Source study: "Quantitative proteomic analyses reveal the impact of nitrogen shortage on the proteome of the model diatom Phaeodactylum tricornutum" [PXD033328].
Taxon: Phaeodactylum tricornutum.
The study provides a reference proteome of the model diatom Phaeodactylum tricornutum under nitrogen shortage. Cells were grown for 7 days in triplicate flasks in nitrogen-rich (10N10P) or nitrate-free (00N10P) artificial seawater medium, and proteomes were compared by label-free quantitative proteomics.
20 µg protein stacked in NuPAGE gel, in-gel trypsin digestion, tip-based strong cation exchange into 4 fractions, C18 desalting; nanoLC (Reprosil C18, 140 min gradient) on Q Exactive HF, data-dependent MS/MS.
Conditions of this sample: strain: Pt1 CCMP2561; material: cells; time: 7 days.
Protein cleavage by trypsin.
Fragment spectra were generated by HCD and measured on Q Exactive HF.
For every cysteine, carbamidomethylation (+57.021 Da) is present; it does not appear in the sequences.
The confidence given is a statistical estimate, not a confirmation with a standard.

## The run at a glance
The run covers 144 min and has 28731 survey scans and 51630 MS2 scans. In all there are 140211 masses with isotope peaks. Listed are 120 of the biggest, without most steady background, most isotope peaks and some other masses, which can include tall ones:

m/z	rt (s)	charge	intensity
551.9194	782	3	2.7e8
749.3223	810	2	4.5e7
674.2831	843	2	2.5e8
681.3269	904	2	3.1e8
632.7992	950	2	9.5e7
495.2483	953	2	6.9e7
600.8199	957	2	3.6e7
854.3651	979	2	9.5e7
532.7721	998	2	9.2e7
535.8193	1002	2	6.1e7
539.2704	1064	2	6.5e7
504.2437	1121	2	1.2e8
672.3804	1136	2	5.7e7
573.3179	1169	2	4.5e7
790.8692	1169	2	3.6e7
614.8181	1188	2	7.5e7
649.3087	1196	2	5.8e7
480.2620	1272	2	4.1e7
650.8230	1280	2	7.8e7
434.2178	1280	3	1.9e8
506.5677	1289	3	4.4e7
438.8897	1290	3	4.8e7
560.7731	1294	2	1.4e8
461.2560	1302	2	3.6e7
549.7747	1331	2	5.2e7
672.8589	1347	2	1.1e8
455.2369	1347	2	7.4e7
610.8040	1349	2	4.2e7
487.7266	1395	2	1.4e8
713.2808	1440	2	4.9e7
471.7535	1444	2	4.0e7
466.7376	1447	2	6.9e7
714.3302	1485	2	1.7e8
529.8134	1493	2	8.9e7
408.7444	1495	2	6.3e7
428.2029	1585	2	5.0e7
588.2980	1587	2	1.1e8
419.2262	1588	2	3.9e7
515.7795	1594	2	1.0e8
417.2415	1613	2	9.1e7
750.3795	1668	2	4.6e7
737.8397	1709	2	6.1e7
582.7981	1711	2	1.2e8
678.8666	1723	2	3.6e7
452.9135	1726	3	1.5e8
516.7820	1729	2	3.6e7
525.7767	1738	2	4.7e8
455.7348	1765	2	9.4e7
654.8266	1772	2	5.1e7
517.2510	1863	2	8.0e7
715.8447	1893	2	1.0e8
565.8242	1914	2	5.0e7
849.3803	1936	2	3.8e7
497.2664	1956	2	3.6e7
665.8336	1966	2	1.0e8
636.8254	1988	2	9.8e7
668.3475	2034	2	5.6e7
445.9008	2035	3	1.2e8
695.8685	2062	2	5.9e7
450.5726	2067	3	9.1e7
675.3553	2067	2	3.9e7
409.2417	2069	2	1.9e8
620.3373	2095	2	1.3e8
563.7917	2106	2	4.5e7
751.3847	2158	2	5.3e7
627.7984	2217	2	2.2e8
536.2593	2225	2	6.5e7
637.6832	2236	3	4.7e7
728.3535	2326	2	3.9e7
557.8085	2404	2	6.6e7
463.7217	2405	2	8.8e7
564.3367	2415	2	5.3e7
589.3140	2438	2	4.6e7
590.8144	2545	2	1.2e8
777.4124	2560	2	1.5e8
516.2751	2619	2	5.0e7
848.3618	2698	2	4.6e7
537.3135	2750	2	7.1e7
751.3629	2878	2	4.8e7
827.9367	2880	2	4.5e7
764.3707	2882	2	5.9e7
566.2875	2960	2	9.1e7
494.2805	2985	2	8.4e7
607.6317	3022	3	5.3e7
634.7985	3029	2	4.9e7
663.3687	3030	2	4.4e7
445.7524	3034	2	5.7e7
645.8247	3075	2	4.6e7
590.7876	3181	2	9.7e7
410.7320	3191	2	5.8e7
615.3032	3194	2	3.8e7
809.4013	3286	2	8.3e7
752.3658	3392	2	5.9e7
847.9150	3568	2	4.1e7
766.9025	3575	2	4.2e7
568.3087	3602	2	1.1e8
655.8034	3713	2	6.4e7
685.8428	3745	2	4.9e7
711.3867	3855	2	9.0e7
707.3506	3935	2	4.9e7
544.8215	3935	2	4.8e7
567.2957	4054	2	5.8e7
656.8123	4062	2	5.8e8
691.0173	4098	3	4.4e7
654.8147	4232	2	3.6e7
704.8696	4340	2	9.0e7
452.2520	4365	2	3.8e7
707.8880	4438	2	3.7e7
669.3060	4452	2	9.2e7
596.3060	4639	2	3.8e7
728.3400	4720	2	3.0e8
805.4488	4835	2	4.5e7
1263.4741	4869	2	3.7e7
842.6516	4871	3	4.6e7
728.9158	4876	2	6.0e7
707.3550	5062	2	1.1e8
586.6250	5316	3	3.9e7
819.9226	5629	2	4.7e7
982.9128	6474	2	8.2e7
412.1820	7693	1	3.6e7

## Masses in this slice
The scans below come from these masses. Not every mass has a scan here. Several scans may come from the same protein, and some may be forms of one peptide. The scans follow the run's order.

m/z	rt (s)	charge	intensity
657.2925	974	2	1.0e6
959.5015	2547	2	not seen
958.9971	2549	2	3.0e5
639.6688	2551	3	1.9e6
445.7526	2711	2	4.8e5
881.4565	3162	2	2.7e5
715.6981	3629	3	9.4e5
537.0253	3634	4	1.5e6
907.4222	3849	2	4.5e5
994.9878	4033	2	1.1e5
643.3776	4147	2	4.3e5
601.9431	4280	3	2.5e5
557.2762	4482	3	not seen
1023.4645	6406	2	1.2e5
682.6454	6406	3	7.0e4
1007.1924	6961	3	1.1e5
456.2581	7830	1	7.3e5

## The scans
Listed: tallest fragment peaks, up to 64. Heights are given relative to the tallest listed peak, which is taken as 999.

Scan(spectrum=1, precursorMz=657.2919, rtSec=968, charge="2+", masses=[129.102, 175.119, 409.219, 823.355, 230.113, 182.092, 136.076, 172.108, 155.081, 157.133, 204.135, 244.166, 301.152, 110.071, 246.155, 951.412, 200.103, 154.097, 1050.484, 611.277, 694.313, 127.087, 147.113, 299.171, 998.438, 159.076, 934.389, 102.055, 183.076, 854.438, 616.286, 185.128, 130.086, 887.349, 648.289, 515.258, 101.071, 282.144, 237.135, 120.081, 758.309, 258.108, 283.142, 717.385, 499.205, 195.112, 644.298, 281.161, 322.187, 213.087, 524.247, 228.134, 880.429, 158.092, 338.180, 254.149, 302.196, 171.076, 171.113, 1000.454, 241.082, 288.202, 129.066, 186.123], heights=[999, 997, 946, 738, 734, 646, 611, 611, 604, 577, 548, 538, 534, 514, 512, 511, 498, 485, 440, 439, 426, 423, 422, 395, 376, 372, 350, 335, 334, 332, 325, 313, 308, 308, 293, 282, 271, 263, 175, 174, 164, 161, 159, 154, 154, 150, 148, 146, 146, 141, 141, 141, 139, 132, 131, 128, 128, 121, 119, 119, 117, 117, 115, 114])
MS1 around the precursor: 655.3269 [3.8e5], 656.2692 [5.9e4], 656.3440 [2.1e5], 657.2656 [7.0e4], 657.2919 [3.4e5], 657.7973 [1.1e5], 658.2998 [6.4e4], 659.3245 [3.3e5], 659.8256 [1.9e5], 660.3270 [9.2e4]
First choice: QAVQEM[+15.9949]SDSFR [high]
Labelled peaks:
101.071  a1
102.055  Imm-E
120.081  Imm-F
158.092  y1-NH3
172.108  a2
175.119  y1
182.092  b2-H2O
183.076  b2-NH3
200.103  b2
281.161  b3-H2O
282.144  b3-NH3
299.171  b3
322.187  y2
409.219  y3
499.205  y8-H2O++
524.247  y4
611.277  y5
648.289  prec-H2O++
694.313  y6-CH4SO
758.309  y6
823.355  y7-CH4SO
887.349  y7
951.412  y8-CH4SO
1050.484  y9-CH4SO

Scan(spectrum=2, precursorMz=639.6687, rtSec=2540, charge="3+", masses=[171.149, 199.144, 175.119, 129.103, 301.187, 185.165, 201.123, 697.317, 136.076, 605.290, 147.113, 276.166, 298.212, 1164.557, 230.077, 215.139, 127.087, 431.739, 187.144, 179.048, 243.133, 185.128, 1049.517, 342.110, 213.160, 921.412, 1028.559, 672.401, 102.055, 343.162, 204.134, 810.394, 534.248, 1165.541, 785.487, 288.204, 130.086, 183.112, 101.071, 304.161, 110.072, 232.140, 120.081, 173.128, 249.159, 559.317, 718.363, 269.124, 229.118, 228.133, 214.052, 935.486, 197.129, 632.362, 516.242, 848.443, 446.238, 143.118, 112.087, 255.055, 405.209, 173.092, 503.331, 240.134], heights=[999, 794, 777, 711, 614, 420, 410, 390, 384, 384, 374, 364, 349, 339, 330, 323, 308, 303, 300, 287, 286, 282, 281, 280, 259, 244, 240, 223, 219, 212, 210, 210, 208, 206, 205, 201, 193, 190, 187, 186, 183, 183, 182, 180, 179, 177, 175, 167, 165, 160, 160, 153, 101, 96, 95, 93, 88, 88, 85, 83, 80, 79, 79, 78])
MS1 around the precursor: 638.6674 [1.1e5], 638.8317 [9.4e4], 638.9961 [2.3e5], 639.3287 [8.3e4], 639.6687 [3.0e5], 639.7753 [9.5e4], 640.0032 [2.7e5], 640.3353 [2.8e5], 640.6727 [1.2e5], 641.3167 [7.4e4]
First choice: VVVIDNLDNSSEESIKR [high]
Labelled peaks:
102.055  Imm-E
112.087  Imm-R-NH3
171.149  a2
175.119  y1
199.144  b2
298.212  b3
343.162  int(IDN)
503.331  y4
632.362  y5
810.394  y14++
848.443  y7
935.486  y8
1049.517  y9
1164.557  y10
Probable second peptide in the scan: TM[+15.9949]NEIILAAER, charge 2, m/z 638.83; its peaks: y2 304.161, y4 446.238, y5 559.317, y6 672.401, y7 785.487

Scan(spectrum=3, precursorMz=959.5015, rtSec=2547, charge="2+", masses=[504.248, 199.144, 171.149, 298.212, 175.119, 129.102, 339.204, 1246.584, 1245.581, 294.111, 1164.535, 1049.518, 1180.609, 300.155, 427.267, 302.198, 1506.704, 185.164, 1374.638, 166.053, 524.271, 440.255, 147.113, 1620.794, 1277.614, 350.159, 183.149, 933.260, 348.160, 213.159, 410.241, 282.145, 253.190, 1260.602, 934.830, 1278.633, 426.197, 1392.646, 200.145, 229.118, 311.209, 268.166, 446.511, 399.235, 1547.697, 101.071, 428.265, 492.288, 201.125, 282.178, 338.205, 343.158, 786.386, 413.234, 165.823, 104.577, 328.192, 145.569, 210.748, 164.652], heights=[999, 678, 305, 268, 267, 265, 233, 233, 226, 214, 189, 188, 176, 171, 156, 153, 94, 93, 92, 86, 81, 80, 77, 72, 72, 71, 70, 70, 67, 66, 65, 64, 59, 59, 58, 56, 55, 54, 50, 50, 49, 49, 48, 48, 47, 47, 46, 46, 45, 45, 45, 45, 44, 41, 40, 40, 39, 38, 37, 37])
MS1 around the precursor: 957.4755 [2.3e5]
First choice: VVVIDNLDNSSEESIKR picked at isotope +1 [fairly high]
Labelled peaks:
171.149  a2
175.119  y1
199.144  b2
298.212  b3
343.158  int(IDN)
1049.518  y9
1164.535  y10
1260.602  y11-NH3
1277.614  y11
1374.638  y12-NH3
1506.704  y13

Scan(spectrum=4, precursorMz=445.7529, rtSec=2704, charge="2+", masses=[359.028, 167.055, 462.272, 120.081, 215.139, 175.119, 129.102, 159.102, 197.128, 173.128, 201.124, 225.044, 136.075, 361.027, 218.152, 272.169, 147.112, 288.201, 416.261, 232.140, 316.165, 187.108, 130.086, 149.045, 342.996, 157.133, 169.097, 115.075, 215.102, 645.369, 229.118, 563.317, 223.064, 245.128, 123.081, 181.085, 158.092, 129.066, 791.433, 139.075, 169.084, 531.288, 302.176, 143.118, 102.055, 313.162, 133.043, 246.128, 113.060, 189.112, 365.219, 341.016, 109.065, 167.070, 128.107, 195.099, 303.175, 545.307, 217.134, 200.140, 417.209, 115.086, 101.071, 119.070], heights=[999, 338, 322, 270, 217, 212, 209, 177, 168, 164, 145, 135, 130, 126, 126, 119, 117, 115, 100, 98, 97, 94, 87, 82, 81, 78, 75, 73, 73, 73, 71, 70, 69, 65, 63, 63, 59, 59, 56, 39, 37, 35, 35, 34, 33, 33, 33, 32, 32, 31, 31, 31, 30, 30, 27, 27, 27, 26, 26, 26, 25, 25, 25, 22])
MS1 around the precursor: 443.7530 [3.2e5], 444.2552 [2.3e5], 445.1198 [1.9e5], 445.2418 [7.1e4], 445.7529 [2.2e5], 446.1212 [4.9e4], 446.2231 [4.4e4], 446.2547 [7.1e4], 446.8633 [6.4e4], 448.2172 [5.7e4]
First choice: VDITPFAK [high]
Labelled peaks:
120.081  Imm-F
129.102  y1-H2O
130.086  y1-NH3
147.112  y1
187.108  a2
200.140  y2-H2O
201.124  y2-NH3
215.102  b2
218.152  y2
316.165  int(PFA)
365.219  y3
462.272  y4
545.307  y5-H2O
563.317  y5
791.433  y7

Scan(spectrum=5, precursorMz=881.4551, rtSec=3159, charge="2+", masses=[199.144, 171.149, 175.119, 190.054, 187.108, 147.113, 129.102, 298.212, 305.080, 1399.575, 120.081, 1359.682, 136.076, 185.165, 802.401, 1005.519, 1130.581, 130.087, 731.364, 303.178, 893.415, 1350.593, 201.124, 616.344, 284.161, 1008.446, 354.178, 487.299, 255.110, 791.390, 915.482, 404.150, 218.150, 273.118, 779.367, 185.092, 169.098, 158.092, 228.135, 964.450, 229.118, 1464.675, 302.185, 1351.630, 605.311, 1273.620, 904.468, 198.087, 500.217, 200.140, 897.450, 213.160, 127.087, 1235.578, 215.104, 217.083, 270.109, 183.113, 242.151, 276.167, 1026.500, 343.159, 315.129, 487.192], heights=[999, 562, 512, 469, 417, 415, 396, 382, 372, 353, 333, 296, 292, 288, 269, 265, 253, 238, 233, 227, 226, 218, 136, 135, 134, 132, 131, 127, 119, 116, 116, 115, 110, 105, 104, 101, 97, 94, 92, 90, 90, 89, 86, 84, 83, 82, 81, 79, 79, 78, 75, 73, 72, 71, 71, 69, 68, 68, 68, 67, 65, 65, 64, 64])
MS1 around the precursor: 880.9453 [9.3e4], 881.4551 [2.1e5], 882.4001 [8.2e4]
First choice: VVVIDNLDNSSEESIK picked at isotope +1 [high]
Labelled peaks:
129.102  y1-H2O
130.087  y1-NH3
147.113  y1
171.149  a2
199.144  b2
298.212  b3
343.159  int(IDN)
605.311  y5
779.367  y7
893.415  y8
1008.446  y9
1235.578  y11
1350.593  y12

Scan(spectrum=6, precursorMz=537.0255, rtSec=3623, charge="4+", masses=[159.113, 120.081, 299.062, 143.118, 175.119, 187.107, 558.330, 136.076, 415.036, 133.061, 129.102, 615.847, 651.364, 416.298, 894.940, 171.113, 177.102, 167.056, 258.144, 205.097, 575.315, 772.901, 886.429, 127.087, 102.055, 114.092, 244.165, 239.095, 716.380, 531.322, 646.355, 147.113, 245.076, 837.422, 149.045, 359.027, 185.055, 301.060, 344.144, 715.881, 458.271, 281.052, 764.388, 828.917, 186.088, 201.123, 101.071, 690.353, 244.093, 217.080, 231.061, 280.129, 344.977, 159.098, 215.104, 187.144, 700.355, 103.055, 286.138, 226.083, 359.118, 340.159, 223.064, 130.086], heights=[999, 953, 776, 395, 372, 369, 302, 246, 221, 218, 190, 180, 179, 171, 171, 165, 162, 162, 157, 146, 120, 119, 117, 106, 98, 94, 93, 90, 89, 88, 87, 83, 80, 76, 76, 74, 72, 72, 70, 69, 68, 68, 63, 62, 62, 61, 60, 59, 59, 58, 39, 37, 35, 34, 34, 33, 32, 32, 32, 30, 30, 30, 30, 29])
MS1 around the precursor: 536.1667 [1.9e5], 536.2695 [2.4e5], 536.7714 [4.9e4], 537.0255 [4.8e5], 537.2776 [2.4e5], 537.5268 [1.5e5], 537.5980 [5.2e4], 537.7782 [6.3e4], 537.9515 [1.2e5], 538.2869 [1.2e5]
First choice: SVAVDENEADSIIRDDLKR [high]
Labelled peaks:
102.055  Imm-E
159.113  a2
175.119  y1
187.107  b2
258.144  b3
286.138  int(AVD)
344.144  int(VDE)
359.118  int(DEN)
416.298  y3
458.271  y7++
531.322  y4
558.330  y9++
615.847  y10++
646.355  y5
651.364  y11++
715.881  y12++
716.380  y12++ isotope
764.388  y13-NH3++
772.901  y13++
828.917  y14-NH3++
837.422  y14++
886.429  y15-NH3++
894.940  y15++

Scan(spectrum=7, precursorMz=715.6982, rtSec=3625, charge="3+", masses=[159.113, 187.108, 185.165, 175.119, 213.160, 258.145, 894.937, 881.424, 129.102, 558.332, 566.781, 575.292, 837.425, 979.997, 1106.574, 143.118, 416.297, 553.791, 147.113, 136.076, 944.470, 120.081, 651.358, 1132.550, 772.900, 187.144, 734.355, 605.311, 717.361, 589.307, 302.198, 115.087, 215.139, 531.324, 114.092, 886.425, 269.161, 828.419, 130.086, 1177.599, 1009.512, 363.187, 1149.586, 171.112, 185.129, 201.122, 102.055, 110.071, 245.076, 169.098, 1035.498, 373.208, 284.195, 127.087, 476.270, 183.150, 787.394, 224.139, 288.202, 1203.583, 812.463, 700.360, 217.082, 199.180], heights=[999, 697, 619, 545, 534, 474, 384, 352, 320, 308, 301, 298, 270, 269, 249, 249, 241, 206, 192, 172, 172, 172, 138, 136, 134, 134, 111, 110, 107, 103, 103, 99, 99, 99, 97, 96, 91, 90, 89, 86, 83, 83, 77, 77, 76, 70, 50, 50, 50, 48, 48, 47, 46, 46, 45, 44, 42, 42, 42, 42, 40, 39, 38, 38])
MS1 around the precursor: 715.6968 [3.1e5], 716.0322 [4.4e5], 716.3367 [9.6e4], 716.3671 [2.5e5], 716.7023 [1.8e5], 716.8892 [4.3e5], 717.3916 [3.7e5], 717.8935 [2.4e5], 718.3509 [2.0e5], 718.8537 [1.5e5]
The same neutral mass as scan 6, in a different charge state and at about the same time. The peaks in common include scan 6's y1, y3, y4, y9++, y11++, y13++, y14++ and y15++.
First choice: SVAVDENEADSIIRDDLKR [high]
Labelled peaks:
102.055  Imm-E
143.118  int(VA-CO)
159.113  a2
169.098  b2-H2O
171.112  int(VA)
175.119  y1
187.108  b2
201.122  int(SI)
217.082  int(DE-CO)
245.076  int(DE)
258.145  b3
416.297  y3
531.324  y4
558.332  y9++
651.358  y11++
772.900  y13++
828.419  y14-H2O++
837.425  y14++
886.425  y15-NH3++
894.937  y15++
944.470  y16++
979.997  y17++

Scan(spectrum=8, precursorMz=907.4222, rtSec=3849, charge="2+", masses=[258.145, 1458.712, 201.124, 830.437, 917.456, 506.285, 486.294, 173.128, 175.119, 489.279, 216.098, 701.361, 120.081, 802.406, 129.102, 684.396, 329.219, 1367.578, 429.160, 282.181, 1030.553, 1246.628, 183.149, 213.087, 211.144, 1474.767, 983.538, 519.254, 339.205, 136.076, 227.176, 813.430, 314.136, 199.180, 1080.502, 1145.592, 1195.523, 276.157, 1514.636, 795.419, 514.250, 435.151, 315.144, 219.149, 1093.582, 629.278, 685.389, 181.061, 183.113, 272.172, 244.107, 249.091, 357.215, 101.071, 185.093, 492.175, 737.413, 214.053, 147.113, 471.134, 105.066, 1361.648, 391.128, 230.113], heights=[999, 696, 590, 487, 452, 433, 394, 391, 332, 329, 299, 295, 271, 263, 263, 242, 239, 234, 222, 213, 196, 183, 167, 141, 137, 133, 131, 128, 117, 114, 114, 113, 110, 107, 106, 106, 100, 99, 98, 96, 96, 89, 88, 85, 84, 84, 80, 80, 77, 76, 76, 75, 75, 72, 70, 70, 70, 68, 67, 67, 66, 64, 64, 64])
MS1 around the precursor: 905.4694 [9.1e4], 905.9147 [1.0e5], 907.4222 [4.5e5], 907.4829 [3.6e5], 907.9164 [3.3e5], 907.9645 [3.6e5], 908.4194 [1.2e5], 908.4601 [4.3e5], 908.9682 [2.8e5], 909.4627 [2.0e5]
First choice: LSVFGDDYDTPDGTGVR [fairly high]
Labelled peaks:
120.081  Imm-F
136.076  Imm-Y
173.128  a2
175.119  y1
183.113  b2-H2O
201.124  b2
216.098  int(GTG)
282.181  b3-H2O
314.136  int(DTP)
429.160  int(DTPD)
435.151  int(FGDD)
489.279  y5
701.361  y7
802.406  y8
1080.502  y10
1195.523  y11
1367.578  y13
1514.636  y14
Probable second peptide in the scan: SLGVPDTDLSPTISAADR, charge 2, m/z 907.96; its peaks: b3 258.145, b4 357.215, y5 519.254, y8 830.437, y10 1030.553, y12 1246.628, y13 1361.648, y14 1458.712

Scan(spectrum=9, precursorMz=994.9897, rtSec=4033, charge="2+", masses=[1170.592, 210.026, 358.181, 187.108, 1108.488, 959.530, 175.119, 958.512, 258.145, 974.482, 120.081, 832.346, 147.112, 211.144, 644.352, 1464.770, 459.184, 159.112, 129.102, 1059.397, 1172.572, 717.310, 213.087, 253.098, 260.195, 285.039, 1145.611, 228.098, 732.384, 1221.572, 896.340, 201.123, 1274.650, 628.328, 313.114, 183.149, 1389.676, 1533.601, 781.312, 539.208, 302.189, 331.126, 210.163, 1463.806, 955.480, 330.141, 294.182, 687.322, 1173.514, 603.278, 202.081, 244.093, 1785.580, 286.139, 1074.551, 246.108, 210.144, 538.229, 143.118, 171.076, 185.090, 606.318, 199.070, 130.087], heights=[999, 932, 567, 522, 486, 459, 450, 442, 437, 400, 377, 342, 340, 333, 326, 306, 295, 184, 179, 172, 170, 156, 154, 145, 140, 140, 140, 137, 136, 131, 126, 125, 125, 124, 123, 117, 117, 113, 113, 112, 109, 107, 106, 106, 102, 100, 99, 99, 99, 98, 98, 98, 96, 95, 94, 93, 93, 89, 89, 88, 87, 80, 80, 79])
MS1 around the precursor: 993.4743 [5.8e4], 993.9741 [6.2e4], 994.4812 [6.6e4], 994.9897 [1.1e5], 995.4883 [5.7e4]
Compared with scan 7, this peptide measures about 156.11 Da lighter. Recurring here: that scan's b2 and b3. Shifted by that mass: scan 7's y3 to 260.195 (y2 here).
First choice: SVAVDENEADSIIRDDLK [low]
Labelled peaks:
129.102  y1-H2O
130.087  y1-NH3
147.112  y1
159.112  a2
187.108  b2
258.145  b3
260.195  y2
1145.611  y10
1274.650  y11

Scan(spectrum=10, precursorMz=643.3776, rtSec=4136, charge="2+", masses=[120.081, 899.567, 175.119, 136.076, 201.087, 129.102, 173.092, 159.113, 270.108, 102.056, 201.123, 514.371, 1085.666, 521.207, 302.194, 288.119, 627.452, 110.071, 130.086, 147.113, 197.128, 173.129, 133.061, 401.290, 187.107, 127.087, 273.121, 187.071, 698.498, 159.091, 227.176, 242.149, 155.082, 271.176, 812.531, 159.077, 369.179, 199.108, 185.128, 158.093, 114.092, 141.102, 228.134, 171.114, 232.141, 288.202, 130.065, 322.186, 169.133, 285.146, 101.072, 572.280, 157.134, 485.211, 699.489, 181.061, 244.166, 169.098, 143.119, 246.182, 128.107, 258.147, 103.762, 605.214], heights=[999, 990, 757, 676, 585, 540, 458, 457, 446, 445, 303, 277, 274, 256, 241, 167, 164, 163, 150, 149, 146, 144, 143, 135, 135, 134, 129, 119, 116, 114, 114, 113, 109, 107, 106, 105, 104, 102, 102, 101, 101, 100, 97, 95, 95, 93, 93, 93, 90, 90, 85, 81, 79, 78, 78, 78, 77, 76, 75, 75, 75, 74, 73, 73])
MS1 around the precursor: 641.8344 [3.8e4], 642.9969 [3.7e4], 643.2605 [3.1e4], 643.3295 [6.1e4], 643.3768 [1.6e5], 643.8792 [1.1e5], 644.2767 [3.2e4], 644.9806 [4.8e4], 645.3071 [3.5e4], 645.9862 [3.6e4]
First choice: AESVSNAIIILR [high]
Labelled peaks:
102.056  Imm-E
158.093  y1-NH3
173.092  a2
175.119  y1
201.087  b2
270.108  b3-H2O
271.176  y2-NH3
273.121  int(SNA)
288.119  b3
288.202  y2
369.179  b4-H2O
401.290  y3
514.371  y4
627.452  y5
698.498  y6
812.531  y7
899.567  y8
1085.666  y10

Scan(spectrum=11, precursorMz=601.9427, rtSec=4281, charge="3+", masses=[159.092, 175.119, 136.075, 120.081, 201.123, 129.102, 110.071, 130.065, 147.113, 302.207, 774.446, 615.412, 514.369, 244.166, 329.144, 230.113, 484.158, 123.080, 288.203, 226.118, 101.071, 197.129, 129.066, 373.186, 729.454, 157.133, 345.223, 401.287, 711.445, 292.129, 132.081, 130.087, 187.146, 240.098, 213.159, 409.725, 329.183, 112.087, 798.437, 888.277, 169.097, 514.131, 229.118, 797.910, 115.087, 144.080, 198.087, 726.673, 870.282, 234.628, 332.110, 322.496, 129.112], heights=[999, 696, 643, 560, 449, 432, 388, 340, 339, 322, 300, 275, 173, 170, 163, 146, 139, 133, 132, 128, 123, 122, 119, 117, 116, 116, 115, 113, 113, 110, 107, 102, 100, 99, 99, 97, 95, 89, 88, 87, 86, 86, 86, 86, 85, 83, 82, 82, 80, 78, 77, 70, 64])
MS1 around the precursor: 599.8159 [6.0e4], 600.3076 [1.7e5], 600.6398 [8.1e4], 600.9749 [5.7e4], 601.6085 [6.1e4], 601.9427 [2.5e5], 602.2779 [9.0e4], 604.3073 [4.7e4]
First choice: DCHASDDSWNTLILR picked at isotope +1 [high]
Labelled peaks:
110.071  Imm-H
112.087  Imm-R-NH3
129.112  Imm-R
159.092  Imm-W
175.119  y1
288.203  y2
329.183  int(NTL)
401.287  y3
484.158  b4
514.369  y4
615.412  y5
711.445  y6-H2O
729.454  y6
870.282  b8-H2O
888.277  b8

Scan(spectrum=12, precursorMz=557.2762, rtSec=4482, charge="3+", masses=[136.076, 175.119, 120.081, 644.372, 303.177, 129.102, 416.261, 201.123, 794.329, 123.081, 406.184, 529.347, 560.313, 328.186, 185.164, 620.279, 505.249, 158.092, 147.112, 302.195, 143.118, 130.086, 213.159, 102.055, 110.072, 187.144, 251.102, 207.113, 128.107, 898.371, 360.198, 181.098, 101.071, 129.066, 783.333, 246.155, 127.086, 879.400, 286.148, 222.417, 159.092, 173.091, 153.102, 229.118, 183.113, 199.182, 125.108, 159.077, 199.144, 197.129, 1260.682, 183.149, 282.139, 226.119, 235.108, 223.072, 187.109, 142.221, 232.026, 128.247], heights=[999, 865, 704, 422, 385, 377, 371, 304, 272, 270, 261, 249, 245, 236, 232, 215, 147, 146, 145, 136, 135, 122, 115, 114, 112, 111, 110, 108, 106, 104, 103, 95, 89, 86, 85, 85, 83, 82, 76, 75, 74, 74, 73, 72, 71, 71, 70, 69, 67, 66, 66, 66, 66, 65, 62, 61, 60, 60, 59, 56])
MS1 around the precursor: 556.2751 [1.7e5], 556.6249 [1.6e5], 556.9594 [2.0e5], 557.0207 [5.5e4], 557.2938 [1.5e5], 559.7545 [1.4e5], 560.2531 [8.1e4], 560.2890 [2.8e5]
First choice: no peptide assigned

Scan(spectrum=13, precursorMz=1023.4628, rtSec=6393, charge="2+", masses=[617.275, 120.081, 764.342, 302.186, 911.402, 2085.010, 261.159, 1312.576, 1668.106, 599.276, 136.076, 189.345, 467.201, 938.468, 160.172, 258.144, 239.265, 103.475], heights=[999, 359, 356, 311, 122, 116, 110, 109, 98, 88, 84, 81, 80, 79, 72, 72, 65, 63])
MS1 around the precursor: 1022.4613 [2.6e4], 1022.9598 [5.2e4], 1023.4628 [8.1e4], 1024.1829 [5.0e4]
First choice: ADDDTNQLFIFFPEDEK picked at isotope +2 [low]
Labelled peaks:
120.081  Imm-F
258.144  y2-H2O
261.159  int(LF)
599.276  y5-H2O
617.275  y5
764.342  y6
911.402  y7

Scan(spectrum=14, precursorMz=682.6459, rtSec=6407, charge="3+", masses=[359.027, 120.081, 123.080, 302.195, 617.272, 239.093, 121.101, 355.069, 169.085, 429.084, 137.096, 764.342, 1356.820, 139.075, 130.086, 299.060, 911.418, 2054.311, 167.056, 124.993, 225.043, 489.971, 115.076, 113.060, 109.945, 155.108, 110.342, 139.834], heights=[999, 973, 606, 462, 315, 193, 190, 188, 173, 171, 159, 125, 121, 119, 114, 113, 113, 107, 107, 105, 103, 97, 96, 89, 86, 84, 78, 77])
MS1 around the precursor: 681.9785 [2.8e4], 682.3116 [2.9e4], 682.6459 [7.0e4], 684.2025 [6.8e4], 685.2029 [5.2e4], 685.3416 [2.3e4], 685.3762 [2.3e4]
First choice: ADDDTNQLFIFFPEDEK picked at isotope +2 [low]
Labelled peaks:
120.081  Imm-F
130.086  y1-NH3
617.272  y5
764.342  y6
911.418  y7

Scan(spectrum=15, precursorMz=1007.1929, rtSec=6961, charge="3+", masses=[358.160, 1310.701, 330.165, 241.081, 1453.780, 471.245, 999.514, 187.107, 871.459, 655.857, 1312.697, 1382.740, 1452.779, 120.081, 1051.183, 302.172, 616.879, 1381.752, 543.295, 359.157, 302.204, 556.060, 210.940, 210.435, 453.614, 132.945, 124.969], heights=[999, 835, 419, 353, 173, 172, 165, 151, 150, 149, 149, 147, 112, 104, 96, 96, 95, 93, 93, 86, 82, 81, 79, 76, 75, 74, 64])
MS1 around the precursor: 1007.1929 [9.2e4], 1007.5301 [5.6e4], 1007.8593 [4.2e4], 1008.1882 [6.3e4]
First choice: [+42.0106]-TDVIDGTGDVSPALALAAPTIQGGLTPEAAR [fairly high]
Labelled peaks:
187.107  int(VS)
241.081  b2-H2O
330.165  a3
358.160  b3
359.157  int(GDVS)
471.245  b4
543.295  y5
655.857  y13++
871.459  y9
999.514  y10
1310.701  y13
1381.752  y14
1452.779  y15
1453.780  y15 isotope

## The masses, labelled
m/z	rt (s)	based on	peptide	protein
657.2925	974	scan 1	QAVQEM[+15.9949]SDSFR	DNA-directed RNA polymerases I, II, and III subunit RPABC1 (A0A8J9T7C8)
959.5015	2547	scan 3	VVVIDNLDNSSEESIKR picked at isotope +1	GALE1
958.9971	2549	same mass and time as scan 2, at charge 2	VVVIDNLDNSSEESIKR	GALE1
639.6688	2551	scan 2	VVVIDNLDNSSEESIKR	GALE1
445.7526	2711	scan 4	VDITPFAK	DNA-directed RNA polymerases I, II, and III subunit RPABC1 (A0A8J9T7C8)
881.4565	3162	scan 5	VVVIDNLDNSSEESIK picked at isotope +1	GALE1
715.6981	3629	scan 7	SVAVDENEADSIIRDDLKR	Plastid lipid-associated protein/fibrillin conserved domain-containing protein (A0A8J9RZ18)
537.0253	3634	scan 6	SVAVDENEADSIIRDDLKR	Plastid lipid-associated protein/fibrillin conserved domain-containing protein (A0A8J9RZ18)
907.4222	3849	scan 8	LSVFGDDYDTPDGTGVR	GALE1
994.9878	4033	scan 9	SVAVDENEADSIIRDDLK (uncertain)	Plastid lipid-associated protein/fibrillin conserved domain-containing protein (A0A8J9RZ18), if the peptide is right
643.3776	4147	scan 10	AESVSNAIIILR	DNA-directed RNA polymerases I, II, and III subunit RPABC1 (A0A8J9T7C8)
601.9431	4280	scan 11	DCHASDDSWNTLILR picked at isotope +1	GALE1
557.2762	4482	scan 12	no label	-
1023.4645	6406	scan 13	ADDDTNQLFIFFPEDEK picked at isotope +2 (uncertain)	DNA-directed RNA polymerases I, II, and III subunit RPABC1 (A0A8J9T7C8), if the peptide is right
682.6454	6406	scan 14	ADDDTNQLFIFFPEDEK picked at isotope +2 (uncertain)	DNA-directed RNA polymerases I, II, and III subunit RPABC1 (A0A8J9T7C8), if the peptide is right
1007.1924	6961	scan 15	[+42.0106]-TDVIDGTGDVSPALALAAPTIQGGLTPEAAR	DNA-directed RNA polymerases I, II, and III subunit RPABC1 (A0A8J9T7C8)
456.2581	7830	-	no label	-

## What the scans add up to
- Scans 1, 4, 10 and 15: 4 peptides of DNA-directed RNA polymerases I, II, and III subunit RPABC1 (PTTT1_LOCUS26927, A0A8J9T7C8). These scans cover residues 2-32 and 114-144 of its 228 residues. Scans 13 and 14 may belong here too.
- Scans 2, 3, 5, 8 and 11: 4 peptides of UDP-glucose 4-epimerase (GALE1, B5Y3S0). These scans cover residues 34-50, 172-186 and 225-241 of its 358 residues.